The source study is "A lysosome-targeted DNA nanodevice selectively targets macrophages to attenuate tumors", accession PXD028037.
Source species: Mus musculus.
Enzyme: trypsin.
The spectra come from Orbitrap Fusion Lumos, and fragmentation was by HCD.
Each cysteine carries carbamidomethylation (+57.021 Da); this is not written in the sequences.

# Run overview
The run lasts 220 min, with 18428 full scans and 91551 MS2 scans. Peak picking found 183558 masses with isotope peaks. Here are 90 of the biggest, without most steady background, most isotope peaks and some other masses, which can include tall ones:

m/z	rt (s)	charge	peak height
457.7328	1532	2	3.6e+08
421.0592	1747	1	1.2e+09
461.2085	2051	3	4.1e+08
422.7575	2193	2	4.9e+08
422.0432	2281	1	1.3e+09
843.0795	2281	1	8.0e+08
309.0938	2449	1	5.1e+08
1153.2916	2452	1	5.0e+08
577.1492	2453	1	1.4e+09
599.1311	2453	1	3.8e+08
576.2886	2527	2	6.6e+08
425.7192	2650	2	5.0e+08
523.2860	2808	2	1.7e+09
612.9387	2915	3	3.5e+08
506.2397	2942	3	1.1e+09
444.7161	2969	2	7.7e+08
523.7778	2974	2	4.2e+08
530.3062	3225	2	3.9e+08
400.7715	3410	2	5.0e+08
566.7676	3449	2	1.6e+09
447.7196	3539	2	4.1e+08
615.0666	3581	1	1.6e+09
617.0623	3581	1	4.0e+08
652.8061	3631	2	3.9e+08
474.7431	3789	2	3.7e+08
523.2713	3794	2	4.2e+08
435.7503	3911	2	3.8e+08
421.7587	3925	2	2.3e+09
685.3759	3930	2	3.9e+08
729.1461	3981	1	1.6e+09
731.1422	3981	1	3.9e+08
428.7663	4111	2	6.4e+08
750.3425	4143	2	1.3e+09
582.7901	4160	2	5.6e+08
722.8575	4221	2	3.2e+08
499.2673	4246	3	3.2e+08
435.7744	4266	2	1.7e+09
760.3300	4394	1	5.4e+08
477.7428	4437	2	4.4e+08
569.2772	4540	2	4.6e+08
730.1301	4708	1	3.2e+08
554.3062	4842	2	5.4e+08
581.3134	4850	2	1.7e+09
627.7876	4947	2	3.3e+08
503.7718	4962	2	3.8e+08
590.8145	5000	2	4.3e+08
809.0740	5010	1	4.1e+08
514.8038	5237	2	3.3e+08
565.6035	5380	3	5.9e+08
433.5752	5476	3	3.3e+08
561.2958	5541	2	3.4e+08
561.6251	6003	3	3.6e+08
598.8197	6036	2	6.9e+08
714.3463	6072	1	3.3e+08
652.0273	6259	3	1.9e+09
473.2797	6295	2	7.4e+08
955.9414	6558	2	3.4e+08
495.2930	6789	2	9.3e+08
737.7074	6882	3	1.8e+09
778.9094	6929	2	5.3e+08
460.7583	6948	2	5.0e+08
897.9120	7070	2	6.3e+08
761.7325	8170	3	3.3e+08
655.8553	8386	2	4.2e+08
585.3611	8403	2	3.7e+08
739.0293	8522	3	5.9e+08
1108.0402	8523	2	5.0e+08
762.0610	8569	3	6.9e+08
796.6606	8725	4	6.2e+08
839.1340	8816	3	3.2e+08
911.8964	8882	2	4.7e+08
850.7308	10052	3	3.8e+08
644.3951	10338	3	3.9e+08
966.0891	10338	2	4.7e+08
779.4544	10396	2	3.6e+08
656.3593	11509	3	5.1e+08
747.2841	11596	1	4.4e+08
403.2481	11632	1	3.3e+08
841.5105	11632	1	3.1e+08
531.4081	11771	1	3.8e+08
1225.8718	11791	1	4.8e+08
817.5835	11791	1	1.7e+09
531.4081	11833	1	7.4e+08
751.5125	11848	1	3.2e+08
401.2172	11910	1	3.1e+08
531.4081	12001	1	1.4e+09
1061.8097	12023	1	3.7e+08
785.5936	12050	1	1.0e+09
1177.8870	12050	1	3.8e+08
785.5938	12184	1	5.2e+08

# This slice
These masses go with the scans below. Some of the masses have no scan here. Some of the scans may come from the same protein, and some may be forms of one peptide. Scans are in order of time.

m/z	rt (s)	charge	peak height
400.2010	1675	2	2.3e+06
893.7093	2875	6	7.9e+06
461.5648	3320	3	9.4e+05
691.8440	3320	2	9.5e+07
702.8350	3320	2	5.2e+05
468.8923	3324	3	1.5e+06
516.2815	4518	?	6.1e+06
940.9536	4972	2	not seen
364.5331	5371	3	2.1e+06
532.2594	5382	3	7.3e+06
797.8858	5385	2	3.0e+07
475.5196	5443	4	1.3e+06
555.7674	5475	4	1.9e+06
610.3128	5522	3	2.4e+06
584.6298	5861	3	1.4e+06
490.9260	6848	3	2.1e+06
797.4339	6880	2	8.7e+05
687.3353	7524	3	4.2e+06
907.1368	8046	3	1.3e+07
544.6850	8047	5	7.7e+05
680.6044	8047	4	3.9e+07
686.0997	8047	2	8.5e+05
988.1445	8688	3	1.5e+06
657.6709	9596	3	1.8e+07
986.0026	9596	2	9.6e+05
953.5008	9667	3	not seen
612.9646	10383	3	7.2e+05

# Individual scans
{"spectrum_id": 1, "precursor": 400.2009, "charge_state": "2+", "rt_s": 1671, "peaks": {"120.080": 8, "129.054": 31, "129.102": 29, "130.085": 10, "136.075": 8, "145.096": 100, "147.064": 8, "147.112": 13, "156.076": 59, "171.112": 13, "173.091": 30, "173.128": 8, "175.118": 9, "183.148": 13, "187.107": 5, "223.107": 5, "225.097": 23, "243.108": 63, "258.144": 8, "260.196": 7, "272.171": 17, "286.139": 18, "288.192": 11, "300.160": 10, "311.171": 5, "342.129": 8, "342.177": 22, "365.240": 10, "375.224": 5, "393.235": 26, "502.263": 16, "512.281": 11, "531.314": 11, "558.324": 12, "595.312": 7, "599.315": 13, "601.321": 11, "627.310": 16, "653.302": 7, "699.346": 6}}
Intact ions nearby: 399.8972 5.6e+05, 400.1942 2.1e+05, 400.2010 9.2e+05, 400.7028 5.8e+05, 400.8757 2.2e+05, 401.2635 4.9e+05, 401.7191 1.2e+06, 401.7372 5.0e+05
Assigned peaks: 156.08 y1, 243.11 y2, 342.18 y3, 512.28 y5, 627.31 y6, 173.09 b2, 225.10 y2-H2O, 145.10 a2, 171.11 internal GI, 187.11 internal VS, 286.14 internal DGI
Candidates, best first:
1. TADGIVSH (confidence 98%)

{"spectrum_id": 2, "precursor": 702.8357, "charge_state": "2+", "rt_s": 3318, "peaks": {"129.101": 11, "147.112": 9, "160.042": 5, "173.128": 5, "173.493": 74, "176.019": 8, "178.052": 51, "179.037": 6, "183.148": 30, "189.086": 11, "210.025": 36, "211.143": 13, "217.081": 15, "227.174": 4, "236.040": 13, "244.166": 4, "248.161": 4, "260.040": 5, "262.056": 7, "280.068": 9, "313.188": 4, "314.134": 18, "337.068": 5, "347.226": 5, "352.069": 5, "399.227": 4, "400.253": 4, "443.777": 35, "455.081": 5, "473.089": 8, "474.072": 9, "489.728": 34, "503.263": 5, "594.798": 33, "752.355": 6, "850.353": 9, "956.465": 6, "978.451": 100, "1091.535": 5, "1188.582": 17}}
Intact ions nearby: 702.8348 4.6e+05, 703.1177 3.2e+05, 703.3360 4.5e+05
Assigned peaks: 147.11 y1, 400.25 y4, 752.36 y7, 978.45 y9, 489.73 y9++, 1091.54 y10, 1188.58 y11, 594.80 y11++, 217.08 b2, 314.13 b3, 129.10 y1-H2O, 189.09 a2
Candidates, best first:
1. SEPIPESNEGPVK with a sodium ion in place of a proton (+21.982 Da) (unlocalised) (confidence 90%)

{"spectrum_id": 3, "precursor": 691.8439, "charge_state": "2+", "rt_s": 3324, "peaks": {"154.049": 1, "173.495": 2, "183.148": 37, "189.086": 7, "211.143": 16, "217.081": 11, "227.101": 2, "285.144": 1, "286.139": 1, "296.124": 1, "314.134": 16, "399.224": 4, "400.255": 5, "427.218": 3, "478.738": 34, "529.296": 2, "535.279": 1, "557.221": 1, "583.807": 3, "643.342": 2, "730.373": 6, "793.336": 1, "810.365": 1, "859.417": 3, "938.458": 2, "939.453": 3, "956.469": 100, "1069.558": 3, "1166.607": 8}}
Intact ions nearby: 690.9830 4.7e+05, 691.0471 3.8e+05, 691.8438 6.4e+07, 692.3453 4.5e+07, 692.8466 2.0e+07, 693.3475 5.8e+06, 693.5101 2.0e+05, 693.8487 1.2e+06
Relative to scan 2, this peptide measures about 21.98 Da lighter. Recurring here: scan 2's b2, b3 and y4. Shifted by that mass, divided by the ion's charge: scan 2's y7 to 730.37, y9 to 956.47, y9++ to 478.74, y10 to 1069.56, y11 to 1166.61.
Assigned peaks: 400.26 y4, 529.30 y5, 643.34 y6, 730.37 y7, 859.42 y8, 956.47 y9, 478.74 y9++, 1069.56 y10, 535.28 y10++, 1166.61 y11, 583.81 y11++, 217.08 b2, 314.13 b3, 427.22 b4, 938.46 y9-H2O, 296.12 b3-H2O, 189.09 a2, 286.14 a3, 399.22 a4, 183.15 internal PI-CO, 211.14 internal PI, 227.10 internal EP, 557.22 internal PESNE
Candidates, best first:
1. SEPIPESNEGPVK (confidence 99%)

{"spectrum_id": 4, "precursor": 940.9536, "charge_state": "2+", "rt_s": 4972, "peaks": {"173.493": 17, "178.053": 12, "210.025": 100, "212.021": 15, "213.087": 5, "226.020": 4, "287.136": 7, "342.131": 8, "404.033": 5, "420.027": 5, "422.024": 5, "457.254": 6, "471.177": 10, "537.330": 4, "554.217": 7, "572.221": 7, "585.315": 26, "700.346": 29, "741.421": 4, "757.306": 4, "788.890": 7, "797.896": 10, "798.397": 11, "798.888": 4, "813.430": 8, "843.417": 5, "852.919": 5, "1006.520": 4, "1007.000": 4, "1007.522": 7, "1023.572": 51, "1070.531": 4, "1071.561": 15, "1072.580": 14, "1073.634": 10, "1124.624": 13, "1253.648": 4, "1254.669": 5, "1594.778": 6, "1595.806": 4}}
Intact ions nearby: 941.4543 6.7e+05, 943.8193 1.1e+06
Assigned peaks: 457.25 y5, 585.32 y7, 700.35 y8, 813.43 y9, 1023.57 y11, 1124.62 y12, 1253.65 y13, 1594.78 y16, 797.90 y16++, 287.14 b3, 757.31 b7, 1006.52 y11-NH3, 788.89 y16-H2O++, 852.92 y17-H2O++, 342.13 internal PDE, 471.18 internal PDEE, 572.22 internal PDEET, 798.40 y16++ iso1
Candidates, best first:
1. TGQPDEETPLLN(+0.98)GAGPGAR (confidence 90%)

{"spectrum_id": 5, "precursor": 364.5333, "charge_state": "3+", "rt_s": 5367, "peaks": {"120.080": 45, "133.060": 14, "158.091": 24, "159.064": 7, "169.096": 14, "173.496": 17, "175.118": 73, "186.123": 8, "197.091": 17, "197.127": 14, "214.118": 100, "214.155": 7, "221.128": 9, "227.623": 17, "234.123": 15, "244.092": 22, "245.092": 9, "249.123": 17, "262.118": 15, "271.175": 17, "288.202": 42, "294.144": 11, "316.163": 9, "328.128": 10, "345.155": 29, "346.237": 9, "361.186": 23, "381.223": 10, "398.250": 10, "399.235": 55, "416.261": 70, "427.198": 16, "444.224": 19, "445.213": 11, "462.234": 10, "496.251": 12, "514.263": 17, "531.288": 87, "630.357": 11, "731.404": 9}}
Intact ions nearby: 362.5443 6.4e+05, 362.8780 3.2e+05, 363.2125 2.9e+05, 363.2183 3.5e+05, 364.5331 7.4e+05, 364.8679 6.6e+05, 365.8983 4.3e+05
Assigned peaks: 175.12 y1, 288.20 y2, 416.26 y3, 531.29 y4, 630.36 y5, 731.40 y6, 214.12 b2, 361.19 b3, 462.23 b4, 158.09 y1-NH3, 271.18 y2-NH3, 398.25 y3-H2O, 399.24 y3-NH3, 514.26 y4-NH3, 197.09 b2-NH3, 444.22 b4-H2O, 186.12 a2, 221.13 internal FT-CO, 234.12 internal NF-CO, 244.09 internal DQ, 249.12 internal FT, 262.12 internal NF, 120.08 imm F
Candidates, best first:
1. VNFTVDQIR (confidence 99%)

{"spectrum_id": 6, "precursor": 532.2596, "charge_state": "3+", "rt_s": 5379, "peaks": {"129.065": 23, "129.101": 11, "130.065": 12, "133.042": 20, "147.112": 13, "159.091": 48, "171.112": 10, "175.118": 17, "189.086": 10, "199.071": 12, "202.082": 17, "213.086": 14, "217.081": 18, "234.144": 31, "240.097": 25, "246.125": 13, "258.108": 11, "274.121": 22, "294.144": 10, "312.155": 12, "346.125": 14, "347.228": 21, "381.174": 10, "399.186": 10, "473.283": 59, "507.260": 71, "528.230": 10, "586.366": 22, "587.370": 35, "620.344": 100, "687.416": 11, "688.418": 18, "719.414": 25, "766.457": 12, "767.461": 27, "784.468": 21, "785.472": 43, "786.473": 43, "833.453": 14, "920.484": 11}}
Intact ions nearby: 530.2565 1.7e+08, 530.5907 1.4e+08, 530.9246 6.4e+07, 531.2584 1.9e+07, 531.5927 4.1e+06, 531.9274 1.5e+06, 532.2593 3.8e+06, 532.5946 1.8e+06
Assigned peaks: 147.11 y1, 234.14 y2, 347.23 y3, 507.26 y4, 620.34 y5, 719.41 y6, 833.45 y7, 920.48 y8, 129.10 y1-H2O, 213.09 b2-H2O, 312.16 b3-H2O, 399.19 b4-H2O, 528.23 b5-H2O, 346.13 internal SEE, 133.04 imm C(cam)
Candidates, best first:
1. ETVSEESNVLCLSK (confidence 99%)

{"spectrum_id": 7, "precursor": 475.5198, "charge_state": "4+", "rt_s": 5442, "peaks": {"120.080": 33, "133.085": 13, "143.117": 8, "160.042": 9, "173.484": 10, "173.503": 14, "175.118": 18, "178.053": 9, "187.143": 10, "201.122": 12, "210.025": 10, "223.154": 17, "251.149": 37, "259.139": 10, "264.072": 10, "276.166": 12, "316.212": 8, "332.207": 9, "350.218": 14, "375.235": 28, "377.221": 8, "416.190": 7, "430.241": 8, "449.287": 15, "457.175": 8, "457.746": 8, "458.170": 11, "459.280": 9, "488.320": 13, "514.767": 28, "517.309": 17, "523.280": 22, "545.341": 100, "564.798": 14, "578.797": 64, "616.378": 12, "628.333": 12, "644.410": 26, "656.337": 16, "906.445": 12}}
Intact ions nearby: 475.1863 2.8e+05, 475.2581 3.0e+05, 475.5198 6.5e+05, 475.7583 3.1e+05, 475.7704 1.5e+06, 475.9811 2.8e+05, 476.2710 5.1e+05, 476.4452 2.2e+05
Assigned peaks: 175.12 y1, 276.17 y2, 375.24 y3, 488.32 y4, 545.34 y5, 644.41 y6, 251.15 b2, 350.22 b3, 449.29 b4, 457.75 b8++, 514.77 b9++, 578.80 b10++, 628.33 b11++, 259.14 y2-NH3, 332.21 b3-H2O, 223.15 a2, 201.12 internal VT
Candidates, best first:
1. HLVVVDNHNQVVGLVTR (confidence 99%)

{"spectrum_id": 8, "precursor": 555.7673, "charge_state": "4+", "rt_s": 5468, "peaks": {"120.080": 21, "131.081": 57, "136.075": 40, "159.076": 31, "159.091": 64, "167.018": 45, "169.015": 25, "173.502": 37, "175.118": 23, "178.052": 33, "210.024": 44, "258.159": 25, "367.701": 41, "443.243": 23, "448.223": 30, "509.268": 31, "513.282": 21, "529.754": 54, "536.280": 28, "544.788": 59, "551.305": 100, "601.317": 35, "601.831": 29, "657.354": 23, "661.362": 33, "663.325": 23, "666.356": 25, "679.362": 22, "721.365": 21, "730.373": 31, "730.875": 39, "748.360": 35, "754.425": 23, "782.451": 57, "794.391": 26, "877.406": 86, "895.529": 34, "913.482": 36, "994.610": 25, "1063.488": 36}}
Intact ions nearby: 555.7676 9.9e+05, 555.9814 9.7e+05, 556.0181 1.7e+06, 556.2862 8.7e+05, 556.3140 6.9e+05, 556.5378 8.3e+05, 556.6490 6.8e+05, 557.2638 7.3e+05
Assigned peaks: 175.12 y1, 551.31 y5, 679.36 y6, 794.39 y7, 448.22 y8++, 529.75 y9++, 748.36 b6, 877.41 b7, 1063.49 b8, 120.08 imm F, 136.08 imm Y, 159.09 imm W
Candidates, best first:
1. VSREEFEWVYTDQPHAAR (confidence 99%)

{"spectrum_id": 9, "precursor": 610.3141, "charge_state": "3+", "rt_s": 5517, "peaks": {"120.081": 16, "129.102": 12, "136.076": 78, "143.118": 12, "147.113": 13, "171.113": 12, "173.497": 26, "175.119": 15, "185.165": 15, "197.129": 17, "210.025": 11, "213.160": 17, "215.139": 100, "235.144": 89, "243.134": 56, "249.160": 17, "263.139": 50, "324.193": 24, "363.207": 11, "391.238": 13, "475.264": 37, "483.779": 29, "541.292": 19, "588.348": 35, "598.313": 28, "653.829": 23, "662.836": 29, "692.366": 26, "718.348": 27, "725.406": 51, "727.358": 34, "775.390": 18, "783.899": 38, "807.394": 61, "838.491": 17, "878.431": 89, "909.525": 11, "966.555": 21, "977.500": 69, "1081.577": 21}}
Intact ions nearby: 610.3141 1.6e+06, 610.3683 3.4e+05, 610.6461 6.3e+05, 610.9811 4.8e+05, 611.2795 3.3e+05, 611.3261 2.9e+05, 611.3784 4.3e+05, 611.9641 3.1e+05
Assigned peaks: 175.12 y1, 475.26 y4, 588.35 y5, 725.41 y6, 363.21 y6++, 838.49 y7, 909.53 y8, 966.56 y9, 483.78 y9++, 1081.58 y10, 541.29 y10++, 598.31 y11++, 662.84 y12++, 727.36 y13++, 783.90 y14++, 263.14 b2, 653.83 y12-H2O++, 718.35 y13-H2O++, 775.39 y14-NH3++, 235.14 a2, 215.14 internal LE-CO, 243.13 internal LE, 136.08 imm Y
Candidates, best first:
1. VYLEENDGALHISNVR (confidence 99%)

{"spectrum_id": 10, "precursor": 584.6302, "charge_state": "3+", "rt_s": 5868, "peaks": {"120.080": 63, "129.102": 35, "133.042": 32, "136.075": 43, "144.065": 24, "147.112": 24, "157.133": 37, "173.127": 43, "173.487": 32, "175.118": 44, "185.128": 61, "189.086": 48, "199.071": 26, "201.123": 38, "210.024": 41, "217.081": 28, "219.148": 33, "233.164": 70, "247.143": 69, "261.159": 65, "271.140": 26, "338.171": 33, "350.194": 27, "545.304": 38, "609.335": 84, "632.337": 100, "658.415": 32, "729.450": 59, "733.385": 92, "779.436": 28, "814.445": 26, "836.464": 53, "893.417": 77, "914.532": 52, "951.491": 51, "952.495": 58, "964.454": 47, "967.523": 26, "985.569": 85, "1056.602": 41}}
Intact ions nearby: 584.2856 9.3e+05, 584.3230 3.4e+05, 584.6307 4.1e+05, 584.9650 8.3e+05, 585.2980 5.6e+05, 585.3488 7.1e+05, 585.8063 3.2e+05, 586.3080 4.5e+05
Assigned peaks: 175.12 y1, 545.30 y4, 632.34 y5, 733.39 y6, 893.42 y7, 964.45 y8, 261.16 b2, 233.16 a2, 271.14 internal VGN, 120.08 imm F, 133.04 imm C(cam)
Candidates, best first:
1. IFVGNVSAACTSQELR (confidence 90%)
Probably mixed in: IAAGQAVEAIVK [z=2] - 147.11 y1, 185.13 b2, 658.42 y6, 729.45 y7, 914.53 y9, 985.57 y10, 1056.60 y11

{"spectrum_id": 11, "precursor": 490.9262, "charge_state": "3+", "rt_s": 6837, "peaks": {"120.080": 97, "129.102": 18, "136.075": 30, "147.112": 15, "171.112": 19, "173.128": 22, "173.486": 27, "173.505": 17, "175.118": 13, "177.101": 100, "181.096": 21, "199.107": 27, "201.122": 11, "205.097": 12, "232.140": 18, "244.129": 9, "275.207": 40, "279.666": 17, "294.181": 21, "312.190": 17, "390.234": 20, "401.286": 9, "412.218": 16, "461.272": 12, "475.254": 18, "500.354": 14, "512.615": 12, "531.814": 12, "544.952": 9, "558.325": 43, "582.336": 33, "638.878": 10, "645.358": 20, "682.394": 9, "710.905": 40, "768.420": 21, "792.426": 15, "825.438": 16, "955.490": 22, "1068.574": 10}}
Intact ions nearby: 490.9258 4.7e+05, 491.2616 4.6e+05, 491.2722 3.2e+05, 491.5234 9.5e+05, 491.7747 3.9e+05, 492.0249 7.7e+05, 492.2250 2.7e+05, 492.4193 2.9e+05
Assigned peaks: 147.11 y1, 275.21 y2, 390.23 y3, 461.27 y4, 558.33 y5, 279.67 y5++, 645.36 y6, 792.43 y7, 955.49 y8, 1068.57 y9, 205.10 b2, 129.10 y1-H2O, 177.10 a2, 171.11 internal PT-CO, 181.10 internal PT-H2O, 199.11 internal PT, 244.13 internal N(+0.98)K, 294.18 internal PTI-H2O, 312.19 internal PTI, 412.22 internal PAN(+0.98)K, 475.25 internal PTIY, 120.08 imm F, 136.08 imm Y
Candidates, best first:
1. GFPTIYFSPAN(+0.98)KK (confidence 99%)

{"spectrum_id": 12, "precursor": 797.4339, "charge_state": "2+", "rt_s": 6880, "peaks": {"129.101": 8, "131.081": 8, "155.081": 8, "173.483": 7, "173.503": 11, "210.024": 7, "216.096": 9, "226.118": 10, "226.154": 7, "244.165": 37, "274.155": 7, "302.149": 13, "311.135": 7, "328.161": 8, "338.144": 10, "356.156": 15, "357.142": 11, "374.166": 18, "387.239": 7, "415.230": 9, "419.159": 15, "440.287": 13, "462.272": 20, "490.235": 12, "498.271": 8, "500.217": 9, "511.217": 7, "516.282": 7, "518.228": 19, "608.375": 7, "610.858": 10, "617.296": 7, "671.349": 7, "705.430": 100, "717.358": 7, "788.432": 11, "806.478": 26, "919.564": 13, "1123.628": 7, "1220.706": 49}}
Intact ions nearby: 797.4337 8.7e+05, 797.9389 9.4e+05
Assigned peaks: 244.17 y2, 440.29 y4, 608.38 y6, 705.43 y7, 806.48 y8, 919.56 y9, 1220.71 y12, 610.86 y12++, 216.10 b2, 374.17 b4, 129.10 y1-H2O, 226.15 y2-H2O, 356.16 b4-H2O, 357.14 b4-NH3, 511.22 b6-NH3, 788.43 p-H2O++, 155.08 internal PG, 302.15 internal PGF, 462.27 internal PPAPV, 516.28 internal PGFLT
Candidates, best first:
1. QSGTPGFLTPPAPVPK (confidence 99%)

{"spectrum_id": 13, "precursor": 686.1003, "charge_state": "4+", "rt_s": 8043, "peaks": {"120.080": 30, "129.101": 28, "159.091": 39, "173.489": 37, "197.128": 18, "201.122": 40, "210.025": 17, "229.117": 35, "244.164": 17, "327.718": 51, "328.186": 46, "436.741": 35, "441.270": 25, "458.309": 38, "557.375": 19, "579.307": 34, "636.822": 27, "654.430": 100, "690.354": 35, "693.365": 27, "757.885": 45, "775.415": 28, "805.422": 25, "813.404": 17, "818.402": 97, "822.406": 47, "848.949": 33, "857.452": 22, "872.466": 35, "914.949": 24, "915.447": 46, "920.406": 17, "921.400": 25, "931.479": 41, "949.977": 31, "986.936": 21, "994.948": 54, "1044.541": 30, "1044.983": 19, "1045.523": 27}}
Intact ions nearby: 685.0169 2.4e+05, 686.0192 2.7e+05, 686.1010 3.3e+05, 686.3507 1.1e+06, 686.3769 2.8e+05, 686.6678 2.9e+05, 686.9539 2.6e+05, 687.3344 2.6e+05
Assigned peaks: 458.31 y4, 557.38 y5, 654.43 y6, 327.72 y6++, 775.42 y15++, 848.95 y16++, 949.98 y18++, 994.95 b18++, 120.08 imm F
Candidates, best first:
1. KTFSHELSDFGLESTTGEVPVVAIR, carrying a sodium ion in place of a proton (+21.982 Da) at an undetermined site (confidence 40%)

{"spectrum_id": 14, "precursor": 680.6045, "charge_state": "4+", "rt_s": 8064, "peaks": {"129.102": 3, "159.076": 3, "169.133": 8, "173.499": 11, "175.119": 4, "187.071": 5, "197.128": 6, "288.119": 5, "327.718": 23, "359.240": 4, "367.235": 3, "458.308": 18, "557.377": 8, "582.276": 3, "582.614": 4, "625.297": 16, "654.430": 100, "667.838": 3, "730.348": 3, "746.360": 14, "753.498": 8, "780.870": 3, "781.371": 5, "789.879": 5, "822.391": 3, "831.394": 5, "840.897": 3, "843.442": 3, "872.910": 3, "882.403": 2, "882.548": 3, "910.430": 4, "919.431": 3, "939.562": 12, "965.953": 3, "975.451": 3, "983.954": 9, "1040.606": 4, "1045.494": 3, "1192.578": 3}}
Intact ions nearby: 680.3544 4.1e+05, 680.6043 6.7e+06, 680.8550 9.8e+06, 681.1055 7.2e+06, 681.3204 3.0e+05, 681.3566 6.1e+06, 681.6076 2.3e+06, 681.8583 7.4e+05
Assigned peaks: 175.12 y1, 359.24 y3, 458.31 y4, 557.38 y5, 654.43 y6, 327.72 y6++, 753.50 y7, 882.55 y8, 939.56 y9, 1040.61 y10, 730.35 b6, 843.44 b7, 1045.49 b9, 625.30 b11++, 746.36 b13++, 789.88 b14++, 919.43 b17++, 983.95 b18++, 780.87 b14-H2O++, 831.39 b15-H2O++, 882.40 b16-NH3++, 910.43 b17-H2O++, 159.08 internal TG, 169.13 internal VP-CO, 187.07 internal GE, 197.13 internal VP, 288.12 internal TGE, 367.24 internal PVVA, 781.37 b14-H2O++ iso1
Candidates, best first:
1. KTFSHELSDFGLESTTGEVPVVAIR (confidence 99%)

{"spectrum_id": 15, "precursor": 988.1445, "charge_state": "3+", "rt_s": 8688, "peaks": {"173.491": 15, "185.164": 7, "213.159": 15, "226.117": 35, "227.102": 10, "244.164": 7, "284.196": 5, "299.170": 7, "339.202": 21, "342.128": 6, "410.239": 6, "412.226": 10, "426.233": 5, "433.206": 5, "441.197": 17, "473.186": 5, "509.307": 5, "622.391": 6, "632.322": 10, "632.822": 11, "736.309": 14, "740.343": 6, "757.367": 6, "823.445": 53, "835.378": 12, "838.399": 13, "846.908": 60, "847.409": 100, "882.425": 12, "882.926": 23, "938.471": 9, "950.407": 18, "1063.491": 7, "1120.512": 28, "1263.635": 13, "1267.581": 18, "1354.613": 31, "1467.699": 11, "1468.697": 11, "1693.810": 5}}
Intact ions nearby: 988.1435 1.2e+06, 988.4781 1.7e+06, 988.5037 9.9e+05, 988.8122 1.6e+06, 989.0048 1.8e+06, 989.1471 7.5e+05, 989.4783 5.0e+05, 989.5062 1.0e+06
Assigned peaks: 244.16 y2, 823.45 y7, 412.23 y7++, 938.47 y8, 1263.64 y11, 632.32 y11++, 299.17 b3, 757.37 b7, 740.34 b7-NH3, 632.82 y11++ iso1
Candidates, best first:
1. IGQMNNVELDDELLDPEVDPPHTFPK (confidence 60%)
Probably mixed in: VLAPQISFGLDVSSEEER [z=2] - 213.16 b2, 284.20 b3, 433.21 y3, 509.31 b5, 622.39 b6, 736.31 y6, 835.38 y7, 950.41 y8, 1063.49 y9, 1120.51 y10, 1267.58 y11, 1354.61 y12, 1467.70 y13

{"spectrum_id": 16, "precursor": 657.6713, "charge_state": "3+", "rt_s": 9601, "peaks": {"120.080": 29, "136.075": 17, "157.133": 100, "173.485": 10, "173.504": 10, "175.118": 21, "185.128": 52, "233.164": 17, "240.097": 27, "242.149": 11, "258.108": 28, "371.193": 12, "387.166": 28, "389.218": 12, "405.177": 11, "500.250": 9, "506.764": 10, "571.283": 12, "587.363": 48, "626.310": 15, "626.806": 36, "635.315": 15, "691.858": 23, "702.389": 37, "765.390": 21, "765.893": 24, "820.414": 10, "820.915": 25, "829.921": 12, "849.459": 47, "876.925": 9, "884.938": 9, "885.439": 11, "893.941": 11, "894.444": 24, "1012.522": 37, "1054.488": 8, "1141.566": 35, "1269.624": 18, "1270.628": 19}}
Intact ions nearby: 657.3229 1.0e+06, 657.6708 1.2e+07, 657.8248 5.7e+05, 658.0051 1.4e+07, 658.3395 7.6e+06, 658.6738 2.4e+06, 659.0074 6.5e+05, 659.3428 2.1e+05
Assigned peaks: 175.12 y1, 587.36 y5, 849.46 y7, 1012.52 y8, 506.76 y8++, 1141.57 y9, 571.28 y9++, 635.32 y10++, 691.86 y11++, 765.39 y12++, 893.94 y14++, 185.13 b2, 702.39 b6, 1269.62 b10, 626.31 y10-H2O++, 626.81 y10-NH3++, 820.41 y13-H2O++, 820.92 y13-NH3++, 884.94 y14-H2O++, 885.44 y14-NH3++, 157.13 a2, 240.10 internal EQ-H2O, 242.15 internal LQ, 258.11 internal EQ, 371.19 internal LEQ, 387.17 internal EQF-H2O, 389.22 internal QFL, 405.18 internal EQF, 120.08 imm F, 136.08 imm Y, 765.89 y12++ iso1, 1270.63 b10 iso1
Candidates, best first:
1. ALEQFLQEYFDGNLKR (confidence 99%)

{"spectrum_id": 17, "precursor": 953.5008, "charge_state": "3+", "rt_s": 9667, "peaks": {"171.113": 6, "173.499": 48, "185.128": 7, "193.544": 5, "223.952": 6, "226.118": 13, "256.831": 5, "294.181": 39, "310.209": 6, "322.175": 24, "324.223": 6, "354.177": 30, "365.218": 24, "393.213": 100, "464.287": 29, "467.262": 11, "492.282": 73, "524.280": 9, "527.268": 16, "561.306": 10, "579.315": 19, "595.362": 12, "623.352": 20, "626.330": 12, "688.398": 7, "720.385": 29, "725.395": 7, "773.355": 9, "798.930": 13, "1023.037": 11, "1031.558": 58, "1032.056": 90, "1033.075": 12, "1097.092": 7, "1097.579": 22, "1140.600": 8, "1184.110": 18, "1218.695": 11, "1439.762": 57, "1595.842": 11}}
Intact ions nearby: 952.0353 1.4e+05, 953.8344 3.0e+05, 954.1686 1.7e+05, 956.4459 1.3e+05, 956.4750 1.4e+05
Assigned peaks: 527.27 y5, 626.33 y6, 1439.76 y14, 720.39 y14++, 1595.84 y16, 1031.56 y20++, 1140.60 y22++, 1184.11 y23++, 322.18 b3, 393.21 b4, 492.28 b5, 579.32 b6, 1023.04 y20-NH3++, 561.31 b6-H2O, 294.18 a3, 365.22 a4, 464.29 a5, 171.11 internal AV, 185.13 internal IA, 226.12 internal PQ, 354.18 internal PQQ, 467.26 internal PQQI, 524.28 internal PQQIG, 623.35 internal PQQIGV, 1032.06 y20++ iso1
Candidates, best first:
1. (-17.03)-QPIAVSSMPQQIGVPTSSLTQVVHSAGR (confidence 90%)

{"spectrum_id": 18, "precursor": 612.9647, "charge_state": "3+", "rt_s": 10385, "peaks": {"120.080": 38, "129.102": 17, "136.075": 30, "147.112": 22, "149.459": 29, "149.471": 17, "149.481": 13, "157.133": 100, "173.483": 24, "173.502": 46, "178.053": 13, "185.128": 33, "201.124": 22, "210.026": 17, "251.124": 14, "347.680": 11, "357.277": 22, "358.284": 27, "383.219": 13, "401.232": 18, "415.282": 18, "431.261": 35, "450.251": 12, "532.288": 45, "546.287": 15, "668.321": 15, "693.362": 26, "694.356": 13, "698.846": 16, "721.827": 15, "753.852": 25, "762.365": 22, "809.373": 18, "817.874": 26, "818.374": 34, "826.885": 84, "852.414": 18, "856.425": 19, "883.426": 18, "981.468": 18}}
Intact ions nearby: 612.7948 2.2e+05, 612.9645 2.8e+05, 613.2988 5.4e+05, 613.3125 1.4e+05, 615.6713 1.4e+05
Assigned peaks: 147.11 y1, 431.26 y4, 546.29 y5, 693.36 y6, 856.43 y7, 762.37 y12++, 826.89 y13++, 883.43 y14++, 185.13 b2, 981.47 b8, 129.10 y1-H2O, 753.85 y12-NH3++, 817.87 y13-H2O++, 818.37 y13-NH3++, 157.13 a2, 120.08 imm F, 136.08 imm Y
Candidates, best first:
1. ALEQFLQEYFDGNLK, carrying a sodium ion in place of a proton (+21.982 Da) at an undetermined site (confidence 90%)

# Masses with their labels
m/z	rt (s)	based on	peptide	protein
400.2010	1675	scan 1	TADGIVSH	Pdia3
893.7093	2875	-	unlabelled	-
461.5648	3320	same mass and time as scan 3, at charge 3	SEPIPESNEGPVK	Pdia3
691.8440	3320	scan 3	SEPIPESNEGPVK	Pdia3
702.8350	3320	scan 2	SEPIPESNEGPVK + a sodium ion in place of a proton (+21.982 Da) (site open)	Pdia3
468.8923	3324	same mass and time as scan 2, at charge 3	SEPIPESNEGPVK, carrying a sodium ion in place of a proton (+21.982 Da) at an undetermined site	Pdia3
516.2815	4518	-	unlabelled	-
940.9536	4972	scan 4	TGQPDEETPLLN(+0.98)GAGPGAR	Clcn7
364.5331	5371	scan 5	VNFTVDQIR	Eef2
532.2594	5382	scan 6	ETVSEESNVLCLSK	Eef2
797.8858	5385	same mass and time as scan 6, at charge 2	ETVSEESNVLCLSK	Eef2
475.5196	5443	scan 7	HLVVVDNHNQVVGLVTR	Clcn7
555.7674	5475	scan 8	VSREEFEWVYTDQPHAAR	Degs1
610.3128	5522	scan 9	VYLEENDGALHISNVR	Cd48
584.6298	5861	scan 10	IFVGNVSAACTSQELR	Rbm14
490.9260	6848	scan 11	GFPTIYFSPAN(+0.98)KK	Pdia3
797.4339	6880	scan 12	QSGTPGFLTPPAPVPK	Wnk1
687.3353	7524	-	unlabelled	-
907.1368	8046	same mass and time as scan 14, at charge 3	KTFSHELSDFGLESTTGEVPVVAIR	Pdia3
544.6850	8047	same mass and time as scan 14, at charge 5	KTFSHELSDFGLESTTGEVPVVAIR	Pdia3
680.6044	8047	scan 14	KTFSHELSDFGLESTTGEVPVVAIR	Pdia3
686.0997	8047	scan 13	KTFSHELSDFGLESTTGEVPVVAIR with a sodium ion in place of a proton (+21.982 Da) (unlocalised) (only a guess)	Pdia3, if the peptide is right
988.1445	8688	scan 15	IGQMNNVELDDELLDPEVDPPHTFPK (uncertain)	Clcn7, if the peptide is right
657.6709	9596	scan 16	ALEQFLQEYFDGNLKR	Pdia3
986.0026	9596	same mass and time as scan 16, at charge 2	ALEQFLQEYFDGNLKR	Pdia3
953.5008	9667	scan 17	(-17.03)-QPIAVSSMPQQIGVPTSSLTQVVHSAGR	Wnk1
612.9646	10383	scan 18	ALEQFLQEYFDGNLK with a sodium ion in place of a proton (+21.982 Da) (unlocalised)	Pdia3

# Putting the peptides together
- Scans 1, 2, 3, 11, 14, 16 and 18: 6 peptides of Protein disulfide-isomerase A3 (Pdia3, P27773). These scans cover residues 120-127, 305-329, 348-363, 367-379 and 449-461 of its 505 residues. Scan 13 may belong here too.
- Scans 4 and 7: 2 peptides of H(+)/Cl(-) exchange transporter 7 (Clcn7, O70496). These scans cover residues 27-45 and 766-782 of its 803 residues. Scan 15 may belong here too.
- Scans 5 and 6: 2 peptides of Elongation factor 2 (Eef2, P58252). These scans cover residues 2-10 and 581-594 of its 858 residues.
- Scans 12 and 17: 2 peptides of Serine/threonine-protein kinase WNK1 (Wnk1, P83741). These scans cover residues 9-24 and 1224-1251 of its 2377 residues.